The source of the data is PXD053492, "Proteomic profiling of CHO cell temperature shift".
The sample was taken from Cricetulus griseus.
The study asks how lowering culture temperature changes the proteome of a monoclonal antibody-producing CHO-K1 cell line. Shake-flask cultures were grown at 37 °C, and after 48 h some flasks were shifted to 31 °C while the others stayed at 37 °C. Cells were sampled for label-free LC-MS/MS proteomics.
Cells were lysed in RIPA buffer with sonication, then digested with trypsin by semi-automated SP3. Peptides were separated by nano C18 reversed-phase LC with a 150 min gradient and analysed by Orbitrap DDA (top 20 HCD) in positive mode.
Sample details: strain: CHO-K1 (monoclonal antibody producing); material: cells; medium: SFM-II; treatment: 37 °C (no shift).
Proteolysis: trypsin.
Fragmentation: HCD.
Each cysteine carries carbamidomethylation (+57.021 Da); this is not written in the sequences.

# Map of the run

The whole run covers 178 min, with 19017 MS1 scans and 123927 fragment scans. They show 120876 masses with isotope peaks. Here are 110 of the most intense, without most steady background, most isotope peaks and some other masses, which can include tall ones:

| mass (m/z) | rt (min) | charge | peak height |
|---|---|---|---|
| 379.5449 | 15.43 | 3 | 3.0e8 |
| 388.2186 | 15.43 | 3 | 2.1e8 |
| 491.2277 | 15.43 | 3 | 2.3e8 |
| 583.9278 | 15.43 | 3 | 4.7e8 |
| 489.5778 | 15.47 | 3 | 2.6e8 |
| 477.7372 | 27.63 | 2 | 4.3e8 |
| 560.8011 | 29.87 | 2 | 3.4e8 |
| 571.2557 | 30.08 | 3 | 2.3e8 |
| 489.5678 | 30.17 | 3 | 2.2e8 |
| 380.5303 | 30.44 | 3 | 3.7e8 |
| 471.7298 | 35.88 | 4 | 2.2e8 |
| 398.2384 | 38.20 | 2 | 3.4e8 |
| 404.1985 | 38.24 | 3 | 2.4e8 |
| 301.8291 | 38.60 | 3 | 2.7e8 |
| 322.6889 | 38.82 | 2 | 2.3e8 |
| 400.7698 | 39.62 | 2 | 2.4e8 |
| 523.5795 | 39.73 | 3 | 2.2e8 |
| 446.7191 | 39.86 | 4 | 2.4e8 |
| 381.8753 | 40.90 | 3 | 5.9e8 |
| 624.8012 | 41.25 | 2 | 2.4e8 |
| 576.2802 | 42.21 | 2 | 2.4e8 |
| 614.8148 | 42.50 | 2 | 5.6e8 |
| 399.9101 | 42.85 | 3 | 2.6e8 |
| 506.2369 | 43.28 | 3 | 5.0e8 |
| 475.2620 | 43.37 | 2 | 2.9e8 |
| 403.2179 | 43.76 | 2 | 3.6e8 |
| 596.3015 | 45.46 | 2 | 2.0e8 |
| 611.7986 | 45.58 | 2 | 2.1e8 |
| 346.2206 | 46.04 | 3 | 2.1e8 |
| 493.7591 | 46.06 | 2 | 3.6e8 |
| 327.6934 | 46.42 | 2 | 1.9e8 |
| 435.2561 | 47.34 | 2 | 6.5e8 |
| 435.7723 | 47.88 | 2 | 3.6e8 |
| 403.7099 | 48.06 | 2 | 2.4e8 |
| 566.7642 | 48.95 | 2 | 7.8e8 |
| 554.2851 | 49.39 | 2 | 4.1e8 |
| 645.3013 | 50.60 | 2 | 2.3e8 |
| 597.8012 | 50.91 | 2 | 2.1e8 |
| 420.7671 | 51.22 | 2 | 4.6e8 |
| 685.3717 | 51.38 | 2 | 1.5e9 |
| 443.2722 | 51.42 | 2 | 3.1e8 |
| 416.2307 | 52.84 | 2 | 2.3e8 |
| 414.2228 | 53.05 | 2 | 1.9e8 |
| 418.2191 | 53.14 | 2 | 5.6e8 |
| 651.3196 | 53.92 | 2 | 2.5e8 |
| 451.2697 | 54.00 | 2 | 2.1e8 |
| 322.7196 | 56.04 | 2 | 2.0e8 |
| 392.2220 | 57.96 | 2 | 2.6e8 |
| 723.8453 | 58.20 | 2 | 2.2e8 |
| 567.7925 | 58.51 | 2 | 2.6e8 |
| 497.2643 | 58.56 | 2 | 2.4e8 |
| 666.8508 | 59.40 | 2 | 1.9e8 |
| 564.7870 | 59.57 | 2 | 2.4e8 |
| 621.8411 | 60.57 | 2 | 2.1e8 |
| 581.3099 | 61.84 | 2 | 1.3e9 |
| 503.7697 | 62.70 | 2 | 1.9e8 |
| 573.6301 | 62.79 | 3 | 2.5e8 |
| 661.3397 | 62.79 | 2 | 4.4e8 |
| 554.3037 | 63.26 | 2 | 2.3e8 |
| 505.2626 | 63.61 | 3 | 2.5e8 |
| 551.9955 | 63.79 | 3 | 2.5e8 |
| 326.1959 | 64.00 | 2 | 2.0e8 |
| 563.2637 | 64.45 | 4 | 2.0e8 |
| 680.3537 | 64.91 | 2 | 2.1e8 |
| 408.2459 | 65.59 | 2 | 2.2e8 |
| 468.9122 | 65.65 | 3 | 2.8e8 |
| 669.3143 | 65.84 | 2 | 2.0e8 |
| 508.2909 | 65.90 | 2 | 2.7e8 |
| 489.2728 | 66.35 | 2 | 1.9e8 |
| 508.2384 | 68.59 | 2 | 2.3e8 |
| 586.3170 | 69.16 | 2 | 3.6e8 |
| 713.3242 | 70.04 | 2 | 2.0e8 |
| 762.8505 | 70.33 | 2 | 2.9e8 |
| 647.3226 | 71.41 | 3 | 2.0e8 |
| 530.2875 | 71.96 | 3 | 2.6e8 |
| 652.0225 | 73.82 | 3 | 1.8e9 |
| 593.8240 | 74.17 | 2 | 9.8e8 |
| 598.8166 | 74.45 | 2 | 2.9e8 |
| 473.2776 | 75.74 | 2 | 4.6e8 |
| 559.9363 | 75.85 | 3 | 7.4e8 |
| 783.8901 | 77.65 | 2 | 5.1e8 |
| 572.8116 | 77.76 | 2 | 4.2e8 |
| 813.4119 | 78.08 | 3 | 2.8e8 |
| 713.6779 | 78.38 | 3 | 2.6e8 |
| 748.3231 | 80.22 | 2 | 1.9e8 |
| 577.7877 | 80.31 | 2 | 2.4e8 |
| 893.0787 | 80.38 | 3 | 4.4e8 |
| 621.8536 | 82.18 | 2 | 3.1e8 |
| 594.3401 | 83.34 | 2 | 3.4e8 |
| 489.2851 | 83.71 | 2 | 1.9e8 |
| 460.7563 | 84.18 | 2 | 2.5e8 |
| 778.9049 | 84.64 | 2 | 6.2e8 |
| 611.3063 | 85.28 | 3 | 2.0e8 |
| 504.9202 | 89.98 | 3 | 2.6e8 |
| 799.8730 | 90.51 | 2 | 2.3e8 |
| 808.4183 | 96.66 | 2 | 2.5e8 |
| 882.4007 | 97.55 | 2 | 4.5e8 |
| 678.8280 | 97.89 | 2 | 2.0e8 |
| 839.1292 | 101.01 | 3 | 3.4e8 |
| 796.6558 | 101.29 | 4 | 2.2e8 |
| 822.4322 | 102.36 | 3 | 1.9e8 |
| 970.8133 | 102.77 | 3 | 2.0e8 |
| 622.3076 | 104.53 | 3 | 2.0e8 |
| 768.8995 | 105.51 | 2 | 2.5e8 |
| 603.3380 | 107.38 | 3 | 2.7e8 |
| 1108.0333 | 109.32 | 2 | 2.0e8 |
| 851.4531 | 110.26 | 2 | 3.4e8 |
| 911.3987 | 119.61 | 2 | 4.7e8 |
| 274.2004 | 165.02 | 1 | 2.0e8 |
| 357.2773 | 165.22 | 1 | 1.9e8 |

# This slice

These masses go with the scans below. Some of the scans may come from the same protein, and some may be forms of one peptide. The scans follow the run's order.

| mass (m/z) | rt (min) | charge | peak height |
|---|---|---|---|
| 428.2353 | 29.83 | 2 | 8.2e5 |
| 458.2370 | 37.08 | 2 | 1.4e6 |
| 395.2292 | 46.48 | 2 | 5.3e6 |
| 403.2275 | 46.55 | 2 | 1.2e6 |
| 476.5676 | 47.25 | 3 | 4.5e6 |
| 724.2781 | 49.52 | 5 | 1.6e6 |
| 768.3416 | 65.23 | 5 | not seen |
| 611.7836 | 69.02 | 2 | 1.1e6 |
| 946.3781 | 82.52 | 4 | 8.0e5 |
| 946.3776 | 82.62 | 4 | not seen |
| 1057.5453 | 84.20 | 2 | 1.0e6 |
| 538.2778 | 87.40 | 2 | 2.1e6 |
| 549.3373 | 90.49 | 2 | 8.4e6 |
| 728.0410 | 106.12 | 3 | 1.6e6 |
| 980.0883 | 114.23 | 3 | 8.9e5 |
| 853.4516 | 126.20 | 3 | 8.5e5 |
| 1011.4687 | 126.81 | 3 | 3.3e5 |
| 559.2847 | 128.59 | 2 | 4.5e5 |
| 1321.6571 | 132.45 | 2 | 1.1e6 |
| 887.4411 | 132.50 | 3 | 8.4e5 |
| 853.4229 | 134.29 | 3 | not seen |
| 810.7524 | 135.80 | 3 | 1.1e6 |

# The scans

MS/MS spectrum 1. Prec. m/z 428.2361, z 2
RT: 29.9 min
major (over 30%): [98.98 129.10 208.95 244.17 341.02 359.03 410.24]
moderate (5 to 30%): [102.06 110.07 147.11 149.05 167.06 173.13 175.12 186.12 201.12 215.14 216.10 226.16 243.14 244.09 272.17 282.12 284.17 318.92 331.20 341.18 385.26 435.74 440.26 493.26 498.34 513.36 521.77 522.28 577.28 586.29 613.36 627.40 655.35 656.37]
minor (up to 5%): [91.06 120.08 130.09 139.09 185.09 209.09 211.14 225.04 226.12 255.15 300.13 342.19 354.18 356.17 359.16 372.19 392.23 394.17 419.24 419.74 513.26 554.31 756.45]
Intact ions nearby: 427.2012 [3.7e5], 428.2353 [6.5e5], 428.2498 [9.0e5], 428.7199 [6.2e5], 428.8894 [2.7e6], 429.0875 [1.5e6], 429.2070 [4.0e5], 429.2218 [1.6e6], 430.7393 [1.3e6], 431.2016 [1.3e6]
Candidate sequences:
#1 SLTNPAPR: 0.85
From: Progranulin (Grn, A0A8C2QF35)
Fragment matches: 175.12: y1 | 272.17: y2 | 440.26: y4 | 554.31: y5 | 655.35: y6 | 201.12: b2 | 513.26: b5 | 255.15: y2-NH3 | 173.13: a2 | 419.24: precursor-H2O 2+

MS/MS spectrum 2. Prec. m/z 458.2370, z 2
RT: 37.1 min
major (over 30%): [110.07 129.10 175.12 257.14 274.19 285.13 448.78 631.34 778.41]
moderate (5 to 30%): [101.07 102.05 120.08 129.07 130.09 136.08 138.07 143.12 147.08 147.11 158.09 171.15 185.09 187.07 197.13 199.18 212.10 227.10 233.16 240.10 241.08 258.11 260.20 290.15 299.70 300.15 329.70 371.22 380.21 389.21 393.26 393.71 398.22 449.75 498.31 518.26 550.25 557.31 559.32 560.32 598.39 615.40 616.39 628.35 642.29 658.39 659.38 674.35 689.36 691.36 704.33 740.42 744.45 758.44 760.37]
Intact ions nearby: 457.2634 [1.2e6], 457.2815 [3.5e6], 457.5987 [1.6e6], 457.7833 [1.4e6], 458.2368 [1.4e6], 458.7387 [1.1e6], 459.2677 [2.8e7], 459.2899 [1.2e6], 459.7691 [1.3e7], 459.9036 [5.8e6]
Candidate sequences:
#1 HFIEDVR: 0.99
From: CCAAT/enhancer-binding protein zeta (Cebpz, G3HX93)
Fragment matches: 175.12: y1 | 274.19: y2 | 389.21: y3 | 631.34: y5 | 778.41: y6 | 285.13: b2 | 398.22: b3 | 642.29: b5 | 158.09: y1-NH3 | 380.21: b3-H2O | 257.14: a2 | 102.05: immonium E | 110.07: immonium H | 120.08: immonium F

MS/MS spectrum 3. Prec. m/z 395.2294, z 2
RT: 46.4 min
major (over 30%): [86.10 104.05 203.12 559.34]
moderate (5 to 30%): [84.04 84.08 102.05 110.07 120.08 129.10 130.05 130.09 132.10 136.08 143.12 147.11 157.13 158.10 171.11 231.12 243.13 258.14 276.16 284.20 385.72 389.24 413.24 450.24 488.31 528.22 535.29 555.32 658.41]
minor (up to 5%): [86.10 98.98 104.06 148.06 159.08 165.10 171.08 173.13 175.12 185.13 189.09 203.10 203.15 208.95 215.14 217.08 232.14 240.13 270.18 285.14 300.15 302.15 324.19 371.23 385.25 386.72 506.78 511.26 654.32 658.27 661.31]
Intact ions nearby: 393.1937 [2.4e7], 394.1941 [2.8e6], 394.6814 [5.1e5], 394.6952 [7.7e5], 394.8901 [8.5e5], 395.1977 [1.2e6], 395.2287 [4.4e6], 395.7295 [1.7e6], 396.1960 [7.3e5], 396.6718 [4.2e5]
Candidate sequences:
#1 MVAVLEK: 0.99
From: Progranulin (Grn, A0A8C2QF35)
Fragment matches: 147.11: y1 | 276.16: y2 | 389.24: y3 | 488.31: y4 | 559.34: y5 | 658.41: y6 | 231.12: b2 | 302.15: b3 | 129.10: y1-H2O | 130.09: y1-NH3 | 258.14: y2-H2O | 371.23: y3-H2O | 203.12: a2 | 386.72: precursor-NH3 2+ | 143.12: internal VA-CO | 171.11: internal VA | 215.14: internal LE-CO | 243.13: internal LE | 270.18: internal VAV | 284.20: internal AVL | 413.24: internal AVLE | 84.04: immonium E-H2O | 84.08: immonium K-NH3 | 86.10: immonium L/I | 102.05: immonium E | 104.05: immonium M

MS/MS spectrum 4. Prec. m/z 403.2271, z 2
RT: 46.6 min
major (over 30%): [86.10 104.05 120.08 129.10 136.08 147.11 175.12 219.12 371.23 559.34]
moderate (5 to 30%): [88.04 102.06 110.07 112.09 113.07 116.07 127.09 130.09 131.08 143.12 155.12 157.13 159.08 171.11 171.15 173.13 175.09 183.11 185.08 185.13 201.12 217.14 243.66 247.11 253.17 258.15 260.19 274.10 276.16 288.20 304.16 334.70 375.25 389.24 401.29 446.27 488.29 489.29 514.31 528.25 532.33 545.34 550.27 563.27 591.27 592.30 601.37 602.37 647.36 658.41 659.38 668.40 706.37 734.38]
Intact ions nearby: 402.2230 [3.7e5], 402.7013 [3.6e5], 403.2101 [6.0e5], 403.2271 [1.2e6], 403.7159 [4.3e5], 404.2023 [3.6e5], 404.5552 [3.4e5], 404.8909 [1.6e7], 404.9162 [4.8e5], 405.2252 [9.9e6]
Relative to scan 3, this peptide measures about 16.00 Da heavier. The peaks in common include scan 3's y1, y2, y3, y5 and y6. Moved by the same mass: scan 3's b2 to 247.11.
Candidate sequences:
#1 M[+15.9949]VAVLEK: 0.98
From: Progranulin (Grn, A0A8C2QF35)
Fragment matches: 147.11: y1 | 276.16: y2 | 389.24: y3 | 559.34: y5 | 658.41: y6 | 247.11: b2 | 129.10: y1-H2O | 130.09: y1-NH3 | 258.15: y2-H2O | 371.23: y3-H2O | 183.11: b2-CH4SO | 219.12: a2 | 86.10: immonium L/I | 102.06: immonium E | 104.05: immonium M
Probably mixed in: ASDMLIR (2+, m/z 403.21): 159.08: b2 | 175.12: y1 | 274.10: b3 | 288.20: y2 | 401.29: y3 | 532.33: y4 | 647.36: y5

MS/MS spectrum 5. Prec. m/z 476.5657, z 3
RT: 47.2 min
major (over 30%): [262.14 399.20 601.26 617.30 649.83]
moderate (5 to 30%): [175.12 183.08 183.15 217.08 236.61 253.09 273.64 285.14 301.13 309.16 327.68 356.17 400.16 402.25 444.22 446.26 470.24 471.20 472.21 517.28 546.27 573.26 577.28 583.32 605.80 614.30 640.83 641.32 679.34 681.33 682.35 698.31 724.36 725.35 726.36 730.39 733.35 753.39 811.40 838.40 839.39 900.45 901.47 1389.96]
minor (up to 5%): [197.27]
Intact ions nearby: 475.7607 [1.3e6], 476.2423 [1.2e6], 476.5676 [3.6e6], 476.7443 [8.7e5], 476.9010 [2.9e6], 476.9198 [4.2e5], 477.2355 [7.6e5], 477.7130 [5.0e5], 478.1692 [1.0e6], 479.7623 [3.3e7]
Candidate sequences:
#1 [+42.0106]-SADREPLAFHDK: 0.99
From: CCAAT/enhancer-binding protein zeta (Cebpz, G3HX93)
Fragment matches: 262.14: y2 | 399.20: y3 | 546.27: y4 | 273.64: y4 2+ | 617.30: y5 | 309.16: y5 2+ | 730.39: y6 | 614.30: y10 2+ | 649.83: y11 2+ | 472.21: b4 | 236.61: b4 2+ | 601.26: b5 | 301.13: b5 2+ | 698.31: b6 | 811.40: b7 | 470.24: y8-NH3 2+ | 605.80: y10-NH3 2+ | 640.83: y11-H2O 2+ | 641.32: y11-NH3 2+ | 183.08: b2-H2O | 444.22: a4 | 573.26: a5 | 253.09: internal HD | 285.14: internal FH | 356.17: internal AFH | 400.16: internal FHD | 471.20: internal AFHD

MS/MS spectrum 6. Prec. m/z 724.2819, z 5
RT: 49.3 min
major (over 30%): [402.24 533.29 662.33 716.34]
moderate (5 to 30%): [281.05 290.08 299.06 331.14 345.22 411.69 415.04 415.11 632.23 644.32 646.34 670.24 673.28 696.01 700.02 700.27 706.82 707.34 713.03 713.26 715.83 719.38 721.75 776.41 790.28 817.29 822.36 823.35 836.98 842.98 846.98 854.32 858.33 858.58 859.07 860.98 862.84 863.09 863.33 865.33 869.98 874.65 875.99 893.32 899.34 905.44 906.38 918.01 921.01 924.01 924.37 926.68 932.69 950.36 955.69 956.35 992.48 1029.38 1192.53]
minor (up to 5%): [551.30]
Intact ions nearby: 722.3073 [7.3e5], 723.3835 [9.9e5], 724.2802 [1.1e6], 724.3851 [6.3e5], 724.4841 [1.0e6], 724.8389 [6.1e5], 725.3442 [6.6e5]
Candidate sequences:
#1 AVCCEDHIHCCPEGFHCHTETGTCEMGGLR: 0.90
From: Progranulin (Grn, A0A8C2QF35)
Fragment matches: 345.22: y3 | 402.24: y4 | 533.29: y5 | 662.33: y6 | 822.36: y7 | 411.69: y7 2+ | 331.14: b3 | 721.75: b11 2+ | 932.69: b23 3+ | 644.32: y6-H2O | 906.38: y8-NH3 | 290.08: internal CE

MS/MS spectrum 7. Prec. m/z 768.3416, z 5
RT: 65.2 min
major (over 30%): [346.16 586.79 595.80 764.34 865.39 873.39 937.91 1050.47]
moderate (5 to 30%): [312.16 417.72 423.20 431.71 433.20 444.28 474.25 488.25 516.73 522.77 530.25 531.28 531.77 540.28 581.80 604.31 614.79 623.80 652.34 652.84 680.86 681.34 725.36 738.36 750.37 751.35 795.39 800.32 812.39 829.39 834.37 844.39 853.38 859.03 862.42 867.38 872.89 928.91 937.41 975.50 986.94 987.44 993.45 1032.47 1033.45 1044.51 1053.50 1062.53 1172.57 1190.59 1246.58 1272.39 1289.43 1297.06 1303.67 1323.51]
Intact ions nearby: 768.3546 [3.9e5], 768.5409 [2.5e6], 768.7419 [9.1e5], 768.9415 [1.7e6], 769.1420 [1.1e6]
Candidate sequences:
#1 IHPHETFLSQIGDNNCDQHTSCPVGQTCCPSLK: 0.90
From: Progranulin (Grn, A0A8C2QF35)
Fragment matches: 444.28: y4 | 604.31: y5 | 764.34: y6 | 865.39: y7 | 433.20: y7 2+ | 993.45: y8 | 1050.47: y9 | 1246.58: y11 | 623.80: y11 2+ | 862.42: b7 | 431.71: b7 2+ | 975.50: b8 | 488.25: b8 2+ | 1062.53: b9 | 531.77: b9 2+ | 1190.59: b10 | 595.80: b10 2+ | 1303.67: b11 | 652.34: b11 2+ | 680.86: b12 2+ | 738.36: b13 2+ | 795.39: b14 2+ | 1033.45: y9-NH3 | 516.73: y9-H2O 2+ | 614.79: y11-H2O 2+ | 522.77: b9-H2O 2+ | 1172.57: b10-H2O | 586.79: b10-H2O 2+ | 725.36: internal PHETFL | 652.84: b11 2+ isotope

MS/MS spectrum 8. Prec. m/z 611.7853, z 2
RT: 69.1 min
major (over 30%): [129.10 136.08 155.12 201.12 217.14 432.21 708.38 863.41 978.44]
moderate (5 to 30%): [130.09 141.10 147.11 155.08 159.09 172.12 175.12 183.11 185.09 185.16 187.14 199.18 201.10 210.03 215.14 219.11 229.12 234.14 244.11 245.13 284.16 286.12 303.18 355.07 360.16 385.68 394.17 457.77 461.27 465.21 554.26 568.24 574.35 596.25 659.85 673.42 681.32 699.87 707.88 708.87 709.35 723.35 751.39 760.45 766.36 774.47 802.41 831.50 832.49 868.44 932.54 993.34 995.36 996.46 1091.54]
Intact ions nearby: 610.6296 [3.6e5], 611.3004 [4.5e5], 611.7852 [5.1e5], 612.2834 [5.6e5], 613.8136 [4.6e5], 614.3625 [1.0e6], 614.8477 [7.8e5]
Candidate sequences:
#1 MLDPGLMACSK: 0.99
From: CCAAT/enhancer-binding protein zeta (Cebpz, G3HX93)
Fragment matches: 147.11: y1 | 234.14: y2 | 394.17: y3 | 465.21: y4 | 596.25: y5 | 766.36: y7 | 863.41: y8 | 432.21: y8 2+ | 978.44: y9 | 1091.54: y10 | 245.13: b2 | 360.16: b3 | 129.10: y1-H2O | 130.09: y1-NH3 | 217.14: a2

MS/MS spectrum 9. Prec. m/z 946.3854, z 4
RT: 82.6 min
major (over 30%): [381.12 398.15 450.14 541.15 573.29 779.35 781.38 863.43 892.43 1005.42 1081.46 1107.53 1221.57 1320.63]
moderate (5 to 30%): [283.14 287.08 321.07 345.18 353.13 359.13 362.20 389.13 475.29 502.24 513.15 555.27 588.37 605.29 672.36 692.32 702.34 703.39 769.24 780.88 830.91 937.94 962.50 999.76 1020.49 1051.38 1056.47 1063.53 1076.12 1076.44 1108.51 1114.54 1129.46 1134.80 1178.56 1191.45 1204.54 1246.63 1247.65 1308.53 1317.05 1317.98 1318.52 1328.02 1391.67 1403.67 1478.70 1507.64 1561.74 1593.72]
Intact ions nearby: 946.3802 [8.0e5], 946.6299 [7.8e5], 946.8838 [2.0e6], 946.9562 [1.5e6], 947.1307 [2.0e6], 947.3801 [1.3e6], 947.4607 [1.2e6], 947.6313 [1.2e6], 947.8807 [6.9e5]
Candidate sequences:
#1 YGCCPMPNAVCCSDHLHCCPQDTVCDLIQSK: 0.90
From: Progranulin (Grn, A0A8C2QF35)
Fragment matches: 362.20: y3 | 475.29: y4 | 588.37: y5 | 703.39: y6 | 863.43: y7 | 962.50: y8 | 1063.53: y9 | 1178.56: y10 | 1403.67: y12 | 702.34: y12 2+ | 1317.05: y21 2+ | 1507.64: y25 2+ | 1005.42: y25 3+ | 1081.46: y27 3+ | 1134.80: y28 3+ | 381.12: b3 | 541.15: b4 | 769.24: b6 | 1051.38: b9 | 345.18: y3-NH3 | 1308.53: y21-NH3 2+ | 353.13: a3 | 513.15: a4 | 283.14: internal PNA | 389.13: internal CPM
Probably mixed in: SLVDSAVNSQLSSSDLDR (2+, m/z 946.96): 573.29: b6 | 605.29: y5 | 672.36: b7 | 692.32: y6 | 779.35: y7 | 892.43: y8 | 1020.49: y9 | 1107.53: y10 | 1221.57: y11 | 1320.63: y12 | 1391.67: y13 | 1478.70: y14 | 1593.72: y15

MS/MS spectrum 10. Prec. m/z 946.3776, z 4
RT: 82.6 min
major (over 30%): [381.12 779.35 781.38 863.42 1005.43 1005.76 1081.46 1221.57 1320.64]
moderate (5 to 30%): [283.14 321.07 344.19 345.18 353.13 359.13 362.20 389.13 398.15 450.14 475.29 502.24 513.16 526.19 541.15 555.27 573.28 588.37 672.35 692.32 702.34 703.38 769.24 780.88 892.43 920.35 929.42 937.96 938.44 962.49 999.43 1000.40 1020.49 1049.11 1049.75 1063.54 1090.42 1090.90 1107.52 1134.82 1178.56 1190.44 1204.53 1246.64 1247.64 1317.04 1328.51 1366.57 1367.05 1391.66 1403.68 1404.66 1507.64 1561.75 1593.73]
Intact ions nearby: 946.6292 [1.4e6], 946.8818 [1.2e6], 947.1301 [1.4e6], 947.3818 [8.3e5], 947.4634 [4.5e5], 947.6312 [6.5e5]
Same precursor as scan 9 and at about the same time. The peaks in common include that scan's y10, y12, y12 2+, y21 2+, y25 2+, y25 3+, y27 3+ and y28 3+.
Candidate sequences:
#1 YGCCPMPNAVCCSDHLHCCPQDTVCDLIQSK: 0.90
From: Progranulin (Grn, A0A8C2QF35)
Fragment matches: 362.20: y3 | 475.29: y4 | 588.37: y5 | 863.42: y7 | 962.49: y8 | 1063.54: y9 | 1178.56: y10 | 1403.68: y12 | 702.34: y12 2+ | 1317.04: y21 2+ | 1366.57: y22 2+ | 1507.64: y25 2+ | 1005.43: y25 3+ | 1049.11: y26 3+ | 1081.46: y27 3+ | 1134.82: y28 3+ | 381.12: b3 | 541.15: b4 | 769.24: b6 | 1190.44: b19 2+ | 344.19: y3-H2O | 345.18: y3-NH3 | 353.13: a3 | 513.16: a4 | 283.14: internal PNA | 389.13: internal CPM | 1005.76: y25 3+ isotope
Probably mixed in: SLVDSAVNSQLSSSDLDR (2+, m/z 946.96): 573.28: b6 | 672.35: b7 | 692.32: y6 | 779.35: y7 | 892.43: y8 | 1020.49: y9 | 1107.52: y10 | 1221.57: y11 | 1320.64: y12 | 1391.66: y13 | 1593.73: y15

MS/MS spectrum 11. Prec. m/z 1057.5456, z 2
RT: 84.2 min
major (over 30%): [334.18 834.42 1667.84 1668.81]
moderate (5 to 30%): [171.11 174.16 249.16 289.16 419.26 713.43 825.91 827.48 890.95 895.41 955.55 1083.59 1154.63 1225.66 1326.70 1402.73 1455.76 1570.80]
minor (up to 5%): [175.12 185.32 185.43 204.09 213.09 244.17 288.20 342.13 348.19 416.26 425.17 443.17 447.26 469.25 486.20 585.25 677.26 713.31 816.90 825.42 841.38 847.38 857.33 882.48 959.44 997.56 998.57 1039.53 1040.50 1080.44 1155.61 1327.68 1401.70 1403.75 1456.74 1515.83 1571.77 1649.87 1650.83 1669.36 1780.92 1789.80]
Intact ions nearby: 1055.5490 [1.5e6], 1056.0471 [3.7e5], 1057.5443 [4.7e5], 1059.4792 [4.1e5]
Candidate sequences:
#1 VAYIPDETAAQQNPSLQLR: 0.99
From: Insulin-like growth factor 2 mRNA binding protein 3 (Igf2bp3, A0A8C2M2G3)
Fragment matches: 175.12: y1 | 288.20: y2 | 416.26: y3 | 713.43: y6 | 827.48: y7 | 1083.59: y9 | 1154.63: y10 | 1225.66: y11 | 1326.70: y12 | 1455.76: y13 | 1570.80: y14 | 1667.84: y15 | 834.42: y15 2+ | 1780.92: y16 | 890.95: y16 2+ | 171.11: b2 | 334.18: b3 | 447.26: b4 | 1650.83: y15-NH3 | 825.42: y15-H2O 2+ | 825.91: y15-NH3 2+ | 419.26: a4 | 213.09: internal PD | 342.13: internal PDE | 348.19: internal AYI | 443.17: internal PDET | 585.25: internal PDETAA

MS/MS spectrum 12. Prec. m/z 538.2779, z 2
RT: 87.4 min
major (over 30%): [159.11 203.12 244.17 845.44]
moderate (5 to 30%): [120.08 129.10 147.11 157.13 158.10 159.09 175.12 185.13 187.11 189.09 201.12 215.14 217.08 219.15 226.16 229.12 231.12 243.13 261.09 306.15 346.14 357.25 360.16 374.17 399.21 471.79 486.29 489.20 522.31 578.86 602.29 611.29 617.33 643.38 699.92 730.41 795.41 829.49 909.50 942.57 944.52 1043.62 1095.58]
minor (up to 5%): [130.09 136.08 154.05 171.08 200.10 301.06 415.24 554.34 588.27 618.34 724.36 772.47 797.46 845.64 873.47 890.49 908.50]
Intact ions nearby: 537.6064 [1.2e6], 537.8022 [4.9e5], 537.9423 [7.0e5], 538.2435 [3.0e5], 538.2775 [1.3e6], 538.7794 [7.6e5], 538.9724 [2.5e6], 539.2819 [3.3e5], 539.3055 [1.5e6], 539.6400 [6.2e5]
Candidate sequences:
#1 MVDIMELPK: 0.99
From: Replication protein A 14 kDa subunit (Rpa3, G3HJH9)
Fragment matches: 147.11: y1 | 244.17: y2 | 357.25: y3 | 486.29: y4 | 617.33: y5 | 730.41: y6 | 845.44: y7 | 944.52: y8 | 231.12: b2 | 346.14: b3 | 129.10: y1-H2O | 130.09: y1-NH3 | 226.16: y2-H2O | 203.12: a2 | 360.16: internal DIM | 374.17: internal IME | 489.20: internal DIME
Probably mixed in: SVMAQWLAIPDHSR (3+, m/z 537.61): 175.12: y1 | 187.11: b2 | 399.21: y3 | 611.29: y5 | 795.41: y7 | 908.50: y8

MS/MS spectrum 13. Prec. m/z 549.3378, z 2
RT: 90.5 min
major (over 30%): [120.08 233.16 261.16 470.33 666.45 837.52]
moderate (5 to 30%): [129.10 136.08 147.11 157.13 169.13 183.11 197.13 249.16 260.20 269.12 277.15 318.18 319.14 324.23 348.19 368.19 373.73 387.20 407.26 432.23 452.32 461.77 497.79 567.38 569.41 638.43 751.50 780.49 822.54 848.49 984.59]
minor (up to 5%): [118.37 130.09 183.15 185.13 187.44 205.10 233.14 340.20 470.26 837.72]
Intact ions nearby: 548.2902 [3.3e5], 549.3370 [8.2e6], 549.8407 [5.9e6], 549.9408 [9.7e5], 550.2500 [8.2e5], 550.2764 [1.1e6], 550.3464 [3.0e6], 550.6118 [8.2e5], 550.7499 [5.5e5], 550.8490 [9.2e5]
Candidate sequences:
#1 LFGNPVPILK: 0.99
From: Progranulin (Grn, A0A8C2QF35)
Fragment matches: 147.11: y1 | 260.20: y2 | 470.33: y4 | 569.41: y5 | 666.45: y6 | 780.49: y7 | 837.52: y8 | 984.59: y9 | 261.16: b2 | 318.18: b3 | 432.23: b4 | 129.10: y1-H2O | 130.09: y1-NH3 | 452.32: y4-H2O | 233.16: a2 | 169.13: internal PV-CO | 197.13: internal PV | 205.10: internal FG | 269.12: internal GNP | 319.14: internal FGN | 324.23: internal PIL | 368.19: internal GNPV | 407.26: internal PVPI | 120.08: immonium F

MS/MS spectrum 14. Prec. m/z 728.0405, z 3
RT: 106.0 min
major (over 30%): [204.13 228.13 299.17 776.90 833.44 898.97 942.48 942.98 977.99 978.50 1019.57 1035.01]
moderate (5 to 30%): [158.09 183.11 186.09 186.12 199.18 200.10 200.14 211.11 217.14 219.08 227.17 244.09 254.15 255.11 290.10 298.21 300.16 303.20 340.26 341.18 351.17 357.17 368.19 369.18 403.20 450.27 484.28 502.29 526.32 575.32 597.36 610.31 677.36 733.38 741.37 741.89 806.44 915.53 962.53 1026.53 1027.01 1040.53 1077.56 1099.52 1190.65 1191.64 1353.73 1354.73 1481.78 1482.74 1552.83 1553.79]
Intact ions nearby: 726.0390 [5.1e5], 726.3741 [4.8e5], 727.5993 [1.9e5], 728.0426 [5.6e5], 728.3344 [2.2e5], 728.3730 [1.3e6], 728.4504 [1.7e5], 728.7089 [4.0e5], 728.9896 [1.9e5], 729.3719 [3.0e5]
Candidate sequences:
#1 INASMLAQYIDRPVCFVGK: 0.99
From: Replication protein A 14 kDa subunit (Rpa3, G3HJH9)
Fragment matches: 204.13: y2 | 303.20: y3 | 450.27: y4 | 610.31: y5 | 962.53: y8 | 1077.56: y9 | 1190.65: y10 | 677.36: y11 2+ | 1481.78: y12 | 741.37: y12 2+ | 776.90: y13 2+ | 833.44: y14 2+ | 898.97: y15 2+ | 942.48: y16 2+ | 977.99: y17 2+ | 1035.01: y18 2+ | 228.13: b2 | 299.17: b3 | 186.12: y2-H2O | 211.11: b2-NH3 | 368.19: b4-H2O | 369.18: b4-NH3 | 200.14: a2 | 158.09: internal NA-CO | 186.09: internal NA | 200.10: internal AQ | 219.08: internal SM | 403.20: internal ASML | 942.98: y16 2+ isotope | 978.50: y17 2+ isotope

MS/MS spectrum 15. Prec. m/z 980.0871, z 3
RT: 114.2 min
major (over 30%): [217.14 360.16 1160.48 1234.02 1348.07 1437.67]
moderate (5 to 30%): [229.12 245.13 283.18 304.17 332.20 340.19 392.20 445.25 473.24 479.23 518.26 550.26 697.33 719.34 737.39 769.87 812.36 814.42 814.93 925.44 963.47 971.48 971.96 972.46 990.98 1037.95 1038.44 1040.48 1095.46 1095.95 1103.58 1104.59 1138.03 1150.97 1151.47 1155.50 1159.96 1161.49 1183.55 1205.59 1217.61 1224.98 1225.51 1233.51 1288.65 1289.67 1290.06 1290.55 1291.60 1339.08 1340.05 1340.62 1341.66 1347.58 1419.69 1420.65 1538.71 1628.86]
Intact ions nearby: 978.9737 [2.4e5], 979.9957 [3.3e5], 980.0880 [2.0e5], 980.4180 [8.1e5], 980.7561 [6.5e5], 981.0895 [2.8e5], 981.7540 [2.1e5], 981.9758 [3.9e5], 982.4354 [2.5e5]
Candidate sequences:
#1 MIDIFEDDNCFTPGKDDIDFASNMK: 0.99
From: CCAAT/enhancer-binding protein zeta (Cebpz, G3HX93)
Fragment matches: 392.20: y3 | 479.23: y4 | 550.26: y5 | 697.33: y6 | 812.36: y7 | 925.44: y8 | 1040.48: y9 | 1155.50: y10 | 1340.62: y12 | 1437.67: y13 | 719.34: y13 2+ | 1538.71: y14 | 769.87: y14 2+ | 1037.95: y18 2+ | 1095.46: y19 2+ | 1159.96: y20 2+ | 1233.51: y21 2+ | 1290.06: y22 2+ | 1347.58: y23 2+ | 245.13: b2 | 360.16: b3 | 473.24: b4 | 1420.65: y13-NH3 | 1150.97: y20-H2O 2+ | 1151.47: y20-NH3 2+ | 1339.08: y23-NH3 2+ | 217.14: a2 | 445.25: a4 | 229.12: internal ID | 283.18: internal PGK | 1038.44: y18 2+ isotope | 1234.02: y21 2+ isotope | 1348.07: y23 2+ isotope

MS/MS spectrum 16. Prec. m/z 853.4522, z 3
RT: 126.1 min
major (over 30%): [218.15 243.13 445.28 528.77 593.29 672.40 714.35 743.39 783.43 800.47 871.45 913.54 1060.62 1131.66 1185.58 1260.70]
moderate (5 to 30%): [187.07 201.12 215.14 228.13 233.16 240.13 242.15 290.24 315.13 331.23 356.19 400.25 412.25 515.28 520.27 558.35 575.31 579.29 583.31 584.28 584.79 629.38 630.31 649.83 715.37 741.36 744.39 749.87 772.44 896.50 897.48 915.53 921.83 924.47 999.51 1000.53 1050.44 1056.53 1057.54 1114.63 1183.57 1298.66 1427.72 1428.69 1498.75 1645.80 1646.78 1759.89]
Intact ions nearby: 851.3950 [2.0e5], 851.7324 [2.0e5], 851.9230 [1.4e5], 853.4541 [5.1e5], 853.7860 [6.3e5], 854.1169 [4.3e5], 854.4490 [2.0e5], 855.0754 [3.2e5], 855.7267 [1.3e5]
Candidate sequences:
#1 KGTIDDLQQGELEAFIQNLNLAK: 0.99
From: CCAAT/enhancer-binding protein zeta (Cebpz, G3HX93)
Fragment matches: 218.15: y2 | 331.23: y3 | 445.28: y4 | 558.35: y5 | 672.40: y6 | 800.47: y7 | 913.54: y8 | 1060.62: y9 | 1131.66: y10 | 1260.70: y11 | 400.25: b4 | 515.28: b5 | 630.31: b6 | 743.39: b7 | 871.45: b8 | 999.51: b9 | 1056.53: b10 | 528.77: b10 2+ | 1185.58: b11 | 593.29: b11 2+ | 1298.66: b12 | 649.83: b12 2+ | 1427.72: b13 | 714.35: b13 2+ | 1498.75: b14 | 749.87: b14 2+ | 1645.80: b15 | 1057.54: b19 2+ | 201.12: y2-NH3 | 783.43: y7-NH3 | 1114.63: y10-NH3 | 584.28: b11-H2O 2+ | 741.36: b14-NH3 2+ | 187.07: internal GE | 215.14: internal TI | 228.13: internal NL | 242.15: internal LQ | 243.13: internal EL | 315.13: internal QGE | 356.19: internal IQN | 412.25: internal LNLA | 584.79: b11-H2O 2+ isotope

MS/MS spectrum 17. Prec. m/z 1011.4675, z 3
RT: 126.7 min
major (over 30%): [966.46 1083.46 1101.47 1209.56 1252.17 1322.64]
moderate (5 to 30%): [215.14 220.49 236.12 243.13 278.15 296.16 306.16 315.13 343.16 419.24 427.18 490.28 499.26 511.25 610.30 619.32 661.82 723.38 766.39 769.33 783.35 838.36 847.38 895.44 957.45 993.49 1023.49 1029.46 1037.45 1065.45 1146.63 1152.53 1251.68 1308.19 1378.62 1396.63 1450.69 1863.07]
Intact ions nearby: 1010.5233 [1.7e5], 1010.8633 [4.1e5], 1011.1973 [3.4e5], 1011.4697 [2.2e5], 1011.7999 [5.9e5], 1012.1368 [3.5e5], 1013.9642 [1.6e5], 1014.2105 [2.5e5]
Candidate sequences:
#1 SPGTPAEESTGSPPTWQIGEQEFEALMR: 0.99
From: Alpha-adducin (Add1, A0A9J7EZK8)
Fragment matches: 306.16: y2 | 419.24: y3 | 490.28: y4 | 619.32: y5 | 766.39: y6 | 895.44: y7 | 1023.49: y8 | 1152.53: y9 | 1209.56: y10 | 1322.64: y11 | 661.82: y11 2+ | 1450.69: y12 | 966.46: y16 2+ | 343.16: b4 | 511.25: b6 | 769.33: b8 | 1101.47: b12 | 1396.63: b15 | 957.45: y16-H2O 2+ | 838.36: b9-H2O | 1083.46: b12-H2O | 1378.62: b15-H2O | 278.15: internal PPT-H2O | 296.16: internal PPT | 427.18: internal PAEE | 610.30: internal PPTWQ | 723.38: internal PPTWQI

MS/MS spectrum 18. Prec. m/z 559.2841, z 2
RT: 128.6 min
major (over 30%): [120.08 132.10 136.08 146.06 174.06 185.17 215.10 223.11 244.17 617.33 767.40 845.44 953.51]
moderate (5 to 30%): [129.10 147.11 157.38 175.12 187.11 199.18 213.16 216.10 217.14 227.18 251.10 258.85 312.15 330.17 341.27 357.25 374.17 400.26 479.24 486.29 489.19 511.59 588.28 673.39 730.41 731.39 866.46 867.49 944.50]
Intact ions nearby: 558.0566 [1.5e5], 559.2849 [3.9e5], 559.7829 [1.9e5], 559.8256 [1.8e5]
Compared with scan 12, the neutral mass is about 42.01 Da heavier. The peaks in common include scan 12's y1, y2, y3, y4, y5, y6, y7 and y8.
Candidate sequences:
#1 [+42.0106]-MVDIMELPK: 0.99
From: Replication protein A 14 kDa subunit (Rpa3, G3HJH9)
Fragment matches: 147.11: y1 | 244.17: y2 | 357.25: y3 | 486.29: y4 | 617.33: y5 | 730.41: y6 | 845.44: y7 | 944.50: y8 | 174.06: b1 | 129.10: y1-H2O | 146.06: a1 | 374.17: internal IME

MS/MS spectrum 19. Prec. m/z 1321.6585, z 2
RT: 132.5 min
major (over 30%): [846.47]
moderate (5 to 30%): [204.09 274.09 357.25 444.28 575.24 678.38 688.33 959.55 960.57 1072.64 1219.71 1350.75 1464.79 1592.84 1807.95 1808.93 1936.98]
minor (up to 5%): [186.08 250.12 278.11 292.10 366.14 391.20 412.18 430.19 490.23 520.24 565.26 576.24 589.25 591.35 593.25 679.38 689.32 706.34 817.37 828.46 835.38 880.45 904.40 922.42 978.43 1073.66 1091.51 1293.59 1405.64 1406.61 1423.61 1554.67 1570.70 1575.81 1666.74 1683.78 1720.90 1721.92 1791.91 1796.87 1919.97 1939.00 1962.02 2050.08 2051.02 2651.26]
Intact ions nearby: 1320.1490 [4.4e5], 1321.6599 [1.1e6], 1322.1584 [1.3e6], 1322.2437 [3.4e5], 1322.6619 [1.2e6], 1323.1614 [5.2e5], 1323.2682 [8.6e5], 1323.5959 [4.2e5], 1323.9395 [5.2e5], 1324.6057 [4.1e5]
Candidate sequences:
#1 ESVNYLESQQNMFLIPASFSPLK: 0.99
From: Nipsnap homolog 3B (LOC100760938, A0A8C2MY18)
Fragment matches: 357.25: y3 | 444.28: y4 | 591.35: y5 | 678.38: y6 | 846.47: y8 | 959.55: y9 | 1072.64: y10 | 1219.71: y11 | 1350.75: y12 | 1464.79: y13 | 1592.84: y14 | 1720.90: y15 | 1807.95: y16 | 1936.98: y17 | 2050.08: y18 | 430.19: b4 | 593.25: b5 | 706.34: b6 | 835.38: b7 | 922.42: b8 | 1423.61: b12 | 1570.70: b13 | 1683.78: b14 | 1796.87: b15 | 828.46: y8-H2O | 1575.81: y14-NH3 | 1919.97: y17-NH3 | 412.18: b4-H2O | 575.24: b5-H2O | 576.24: b5-NH3 | 688.33: b6-H2O | 689.32: b6-NH3 | 817.37: b7-H2O | 904.40: b8-H2O | 1406.61: b12-NH3 | 1666.74: b14-NH3 | 565.26: a5 | 250.12: internal NY-CO | 278.11: internal NY | 391.20: internal NYL | 490.23: internal PASFS | 520.24: internal NYLE

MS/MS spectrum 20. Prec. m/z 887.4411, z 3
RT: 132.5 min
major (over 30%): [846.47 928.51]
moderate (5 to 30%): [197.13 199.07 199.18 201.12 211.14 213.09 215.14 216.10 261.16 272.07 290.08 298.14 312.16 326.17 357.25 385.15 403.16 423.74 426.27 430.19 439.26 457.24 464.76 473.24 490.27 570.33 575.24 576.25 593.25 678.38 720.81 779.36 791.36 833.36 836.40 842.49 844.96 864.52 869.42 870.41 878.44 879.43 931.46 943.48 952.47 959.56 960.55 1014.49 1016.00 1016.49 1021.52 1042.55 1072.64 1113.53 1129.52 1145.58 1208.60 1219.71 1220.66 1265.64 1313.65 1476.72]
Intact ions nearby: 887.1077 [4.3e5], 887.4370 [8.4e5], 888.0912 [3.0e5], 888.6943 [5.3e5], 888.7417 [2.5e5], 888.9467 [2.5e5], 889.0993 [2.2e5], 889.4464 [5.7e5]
Candidate sequences:
#1 ESVNYLESQQNM[+15.9949]FLIPASFSPLK via the M+2 peak: 0.85
From: Nipsnap homolog 3B (LOC100760938, A0A8C2MY18)
Fragment matches: 357.25: y3 | 678.38: y6 | 846.47: y8 | 423.74: y8 2+ | 959.56: y9 | 1072.64: y10 | 1219.71: y11 | 430.19: b4 | 593.25: b5 | 426.27: y4-H2O | 199.07: b2-H2O | 298.14: b3-H2O | 575.24: b5-H2O

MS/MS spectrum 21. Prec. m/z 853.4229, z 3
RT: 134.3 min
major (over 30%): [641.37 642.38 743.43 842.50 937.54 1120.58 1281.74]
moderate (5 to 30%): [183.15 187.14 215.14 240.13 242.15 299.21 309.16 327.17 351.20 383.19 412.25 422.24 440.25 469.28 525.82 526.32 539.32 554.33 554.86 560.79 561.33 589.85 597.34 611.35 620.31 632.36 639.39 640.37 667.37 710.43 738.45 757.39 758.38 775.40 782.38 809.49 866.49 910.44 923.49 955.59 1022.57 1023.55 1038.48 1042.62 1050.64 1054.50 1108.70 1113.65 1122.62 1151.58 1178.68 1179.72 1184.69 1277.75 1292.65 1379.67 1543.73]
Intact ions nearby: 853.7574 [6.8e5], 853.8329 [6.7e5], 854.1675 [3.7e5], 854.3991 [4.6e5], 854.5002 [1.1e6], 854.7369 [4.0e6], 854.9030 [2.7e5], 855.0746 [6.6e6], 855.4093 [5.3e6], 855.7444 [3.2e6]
Candidate sequences:
#1 TILEGNFIQYSGDPLQDFTLMR: 0.90
From: CCAAT/enhancer-binding protein zeta (Cebpz, G3HX93)
Fragment matches: 667.37: y5 | 782.38: y6 | 910.44: y7 | 1023.55: y8 | 1120.58: y9 | 560.79: y9 2+ | 1292.65: y11 | 1379.67: y12 | 215.14: b2 | 775.40: b7 | 757.39: b7-H2O | 758.38: b7-NH3 | 187.14: a2
Probably mixed in: VGGINLLAAGAIAGVPAASLVTPADVIK (3+, m/z 853.50): 554.33: b6 | 642.38: y6 | 738.45: b8 | 743.43: y7 | 809.49: b9 | 842.50: y8 | 937.54: b11 | 955.59: y9 | 1042.62: y10 | 1113.65: y11 | 1178.68: b14 | 1184.69: y12 | 1277.75: b15 | 1281.74: y13

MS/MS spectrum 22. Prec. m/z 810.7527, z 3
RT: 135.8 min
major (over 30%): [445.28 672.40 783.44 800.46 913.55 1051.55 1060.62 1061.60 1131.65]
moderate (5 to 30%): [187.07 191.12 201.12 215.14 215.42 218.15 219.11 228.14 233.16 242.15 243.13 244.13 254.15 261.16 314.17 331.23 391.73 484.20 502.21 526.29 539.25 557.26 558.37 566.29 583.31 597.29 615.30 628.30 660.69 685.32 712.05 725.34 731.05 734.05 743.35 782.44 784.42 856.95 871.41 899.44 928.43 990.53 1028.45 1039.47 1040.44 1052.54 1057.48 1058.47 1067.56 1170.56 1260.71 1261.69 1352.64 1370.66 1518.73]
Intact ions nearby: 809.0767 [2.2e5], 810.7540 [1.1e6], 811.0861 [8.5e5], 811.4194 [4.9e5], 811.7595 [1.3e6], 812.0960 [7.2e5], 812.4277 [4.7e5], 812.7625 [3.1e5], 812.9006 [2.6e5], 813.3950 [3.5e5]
Against scan 16, this peptide measures about 128.10 Da lighter. Shared peaks include that scan's y4, y5, y6, y7, y8, y9, y10 and y11. Shifted by that mass: scan 16's b6 to 502.21 (b5 here), b7 to 615.30 (b6 here), b8 to 743.35 (b7 here), b9 to 871.41 (b8 here), b10 to 928.43 (b9 here).
Candidate sequences:
#1 GTIDDLQQGELEAFIQNLNLAK: 0.99
From: CCAAT/enhancer-binding protein zeta (Cebpz, G3HX93)
Fragment matches: 218.15: y2 | 331.23: y3 | 445.28: y4 | 558.37: y5 | 672.40: y6 | 800.46: y7 | 913.55: y8 | 1060.62: y9 | 1131.65: y10 | 1260.71: y11 | 502.21: b5 | 615.30: b6 | 743.35: b7 | 871.41: b8 | 928.43: b9 | 1057.48: b10 | 1170.56: b11 | 1370.66: b13 | 201.12: y2-NH3 | 783.44: y7-NH3 | 254.15: b3-H2O | 484.20: b5-H2O | 597.29: b6-H2O | 725.34: b7-H2O | 1039.47: b10-H2O | 1040.44: b10-NH3 | 1352.64: b13-H2O | 187.07: internal GE | 191.12: internal AF-CO | 215.14: internal TI | 219.11: internal AF | 228.14: internal NL | 233.16: internal FI-CO | 242.15: internal LQ | 243.13: internal EL | 261.16: internal FI | 314.17: internal LEA

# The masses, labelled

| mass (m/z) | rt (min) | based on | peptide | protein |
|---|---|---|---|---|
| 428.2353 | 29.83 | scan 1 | SLTNPAPR | Grn |
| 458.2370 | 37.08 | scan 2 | HFIEDVR | Cebpz |
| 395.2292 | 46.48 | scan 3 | MVAVLEK | Grn |
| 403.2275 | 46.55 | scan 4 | M[+15.9949]VAVLEK | Grn |
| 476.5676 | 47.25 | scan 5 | [+42.0106]-SADREPLAFHDK | Cebpz |
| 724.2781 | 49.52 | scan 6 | AVCCEDHIHCCPEGFHCHTETGTCEMGGLR | Grn |
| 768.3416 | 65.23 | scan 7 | IHPHETFLSQIGDNNCDQHTSCPVGQTCCPSLK | Grn |
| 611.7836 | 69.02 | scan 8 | MLDPGLMACSK | Cebpz |
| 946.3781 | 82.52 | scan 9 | YGCCPMPNAVCCSDHLHCCPQDTVCDLIQSK | Grn |
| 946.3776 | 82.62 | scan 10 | YGCCPMPNAVCCSDHLHCCPQDTVCDLIQSK | Grn |
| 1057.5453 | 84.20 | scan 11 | VAYIPDETAAQQNPSLQLR | Igf2bp3 |
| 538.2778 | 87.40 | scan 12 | MVDIMELPK | Rpa3 |
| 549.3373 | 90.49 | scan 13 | LFGNPVPILK | Grn |
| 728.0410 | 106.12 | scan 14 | INASMLAQYIDRPVCFVGK | Rpa3 |
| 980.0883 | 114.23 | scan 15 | MIDIFEDDNCFTPGKDDIDFASNMK | Cebpz |
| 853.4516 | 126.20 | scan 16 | KGTIDDLQQGELEAFIQNLNLAK | Cebpz |
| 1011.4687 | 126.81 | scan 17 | SPGTPAEESTGSPPTWQIGEQEFEALMR | Add1 |
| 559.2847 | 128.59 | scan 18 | [+42.0106]-MVDIMELPK | Rpa3 |
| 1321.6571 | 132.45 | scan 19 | ESVNYLESQQNMFLIPASFSPLK | Nipsnap homolog 3B (A0A8C2MY18) |
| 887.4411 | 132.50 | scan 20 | ESVNYLESQQNM[+15.9949]FLIPASFSPLK via the M+2 peak | Nipsnap homolog 3B (A0A8C2MY18) |
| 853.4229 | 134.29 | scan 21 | TILEGNFIQYSGDPLQDFTLMR | Cebpz |
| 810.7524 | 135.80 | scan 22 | GTIDDLQQGELEAFIQNLNLAK | Cebpz |

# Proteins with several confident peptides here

- Scans 1, 3, 4, 6, 7, 9, 10 and 13: 6 peptides of Progranulin (Grn, A0A8C2QF35). These scans cover residues 241-271, 285-294, 326-355, 436-475 and 595-602 of its 605 residues.
- Scans 2, 5, 8, 15, 16, 21 and 22: 7 peptides of CCAAT/enhancer-binding protein zeta (Cebpz, G3HX93). These scans cover residues 2-13, 73-95, 551-561, 733-754, 784-790 and 848-872 of its 1051 residues.
- Scans 12, 14 and 18: 2 peptides of Replication protein A 14 kDa subunit (Rpa3, G3HJH9). These scans cover residues 1-9 and 12-30 of its 121 residues.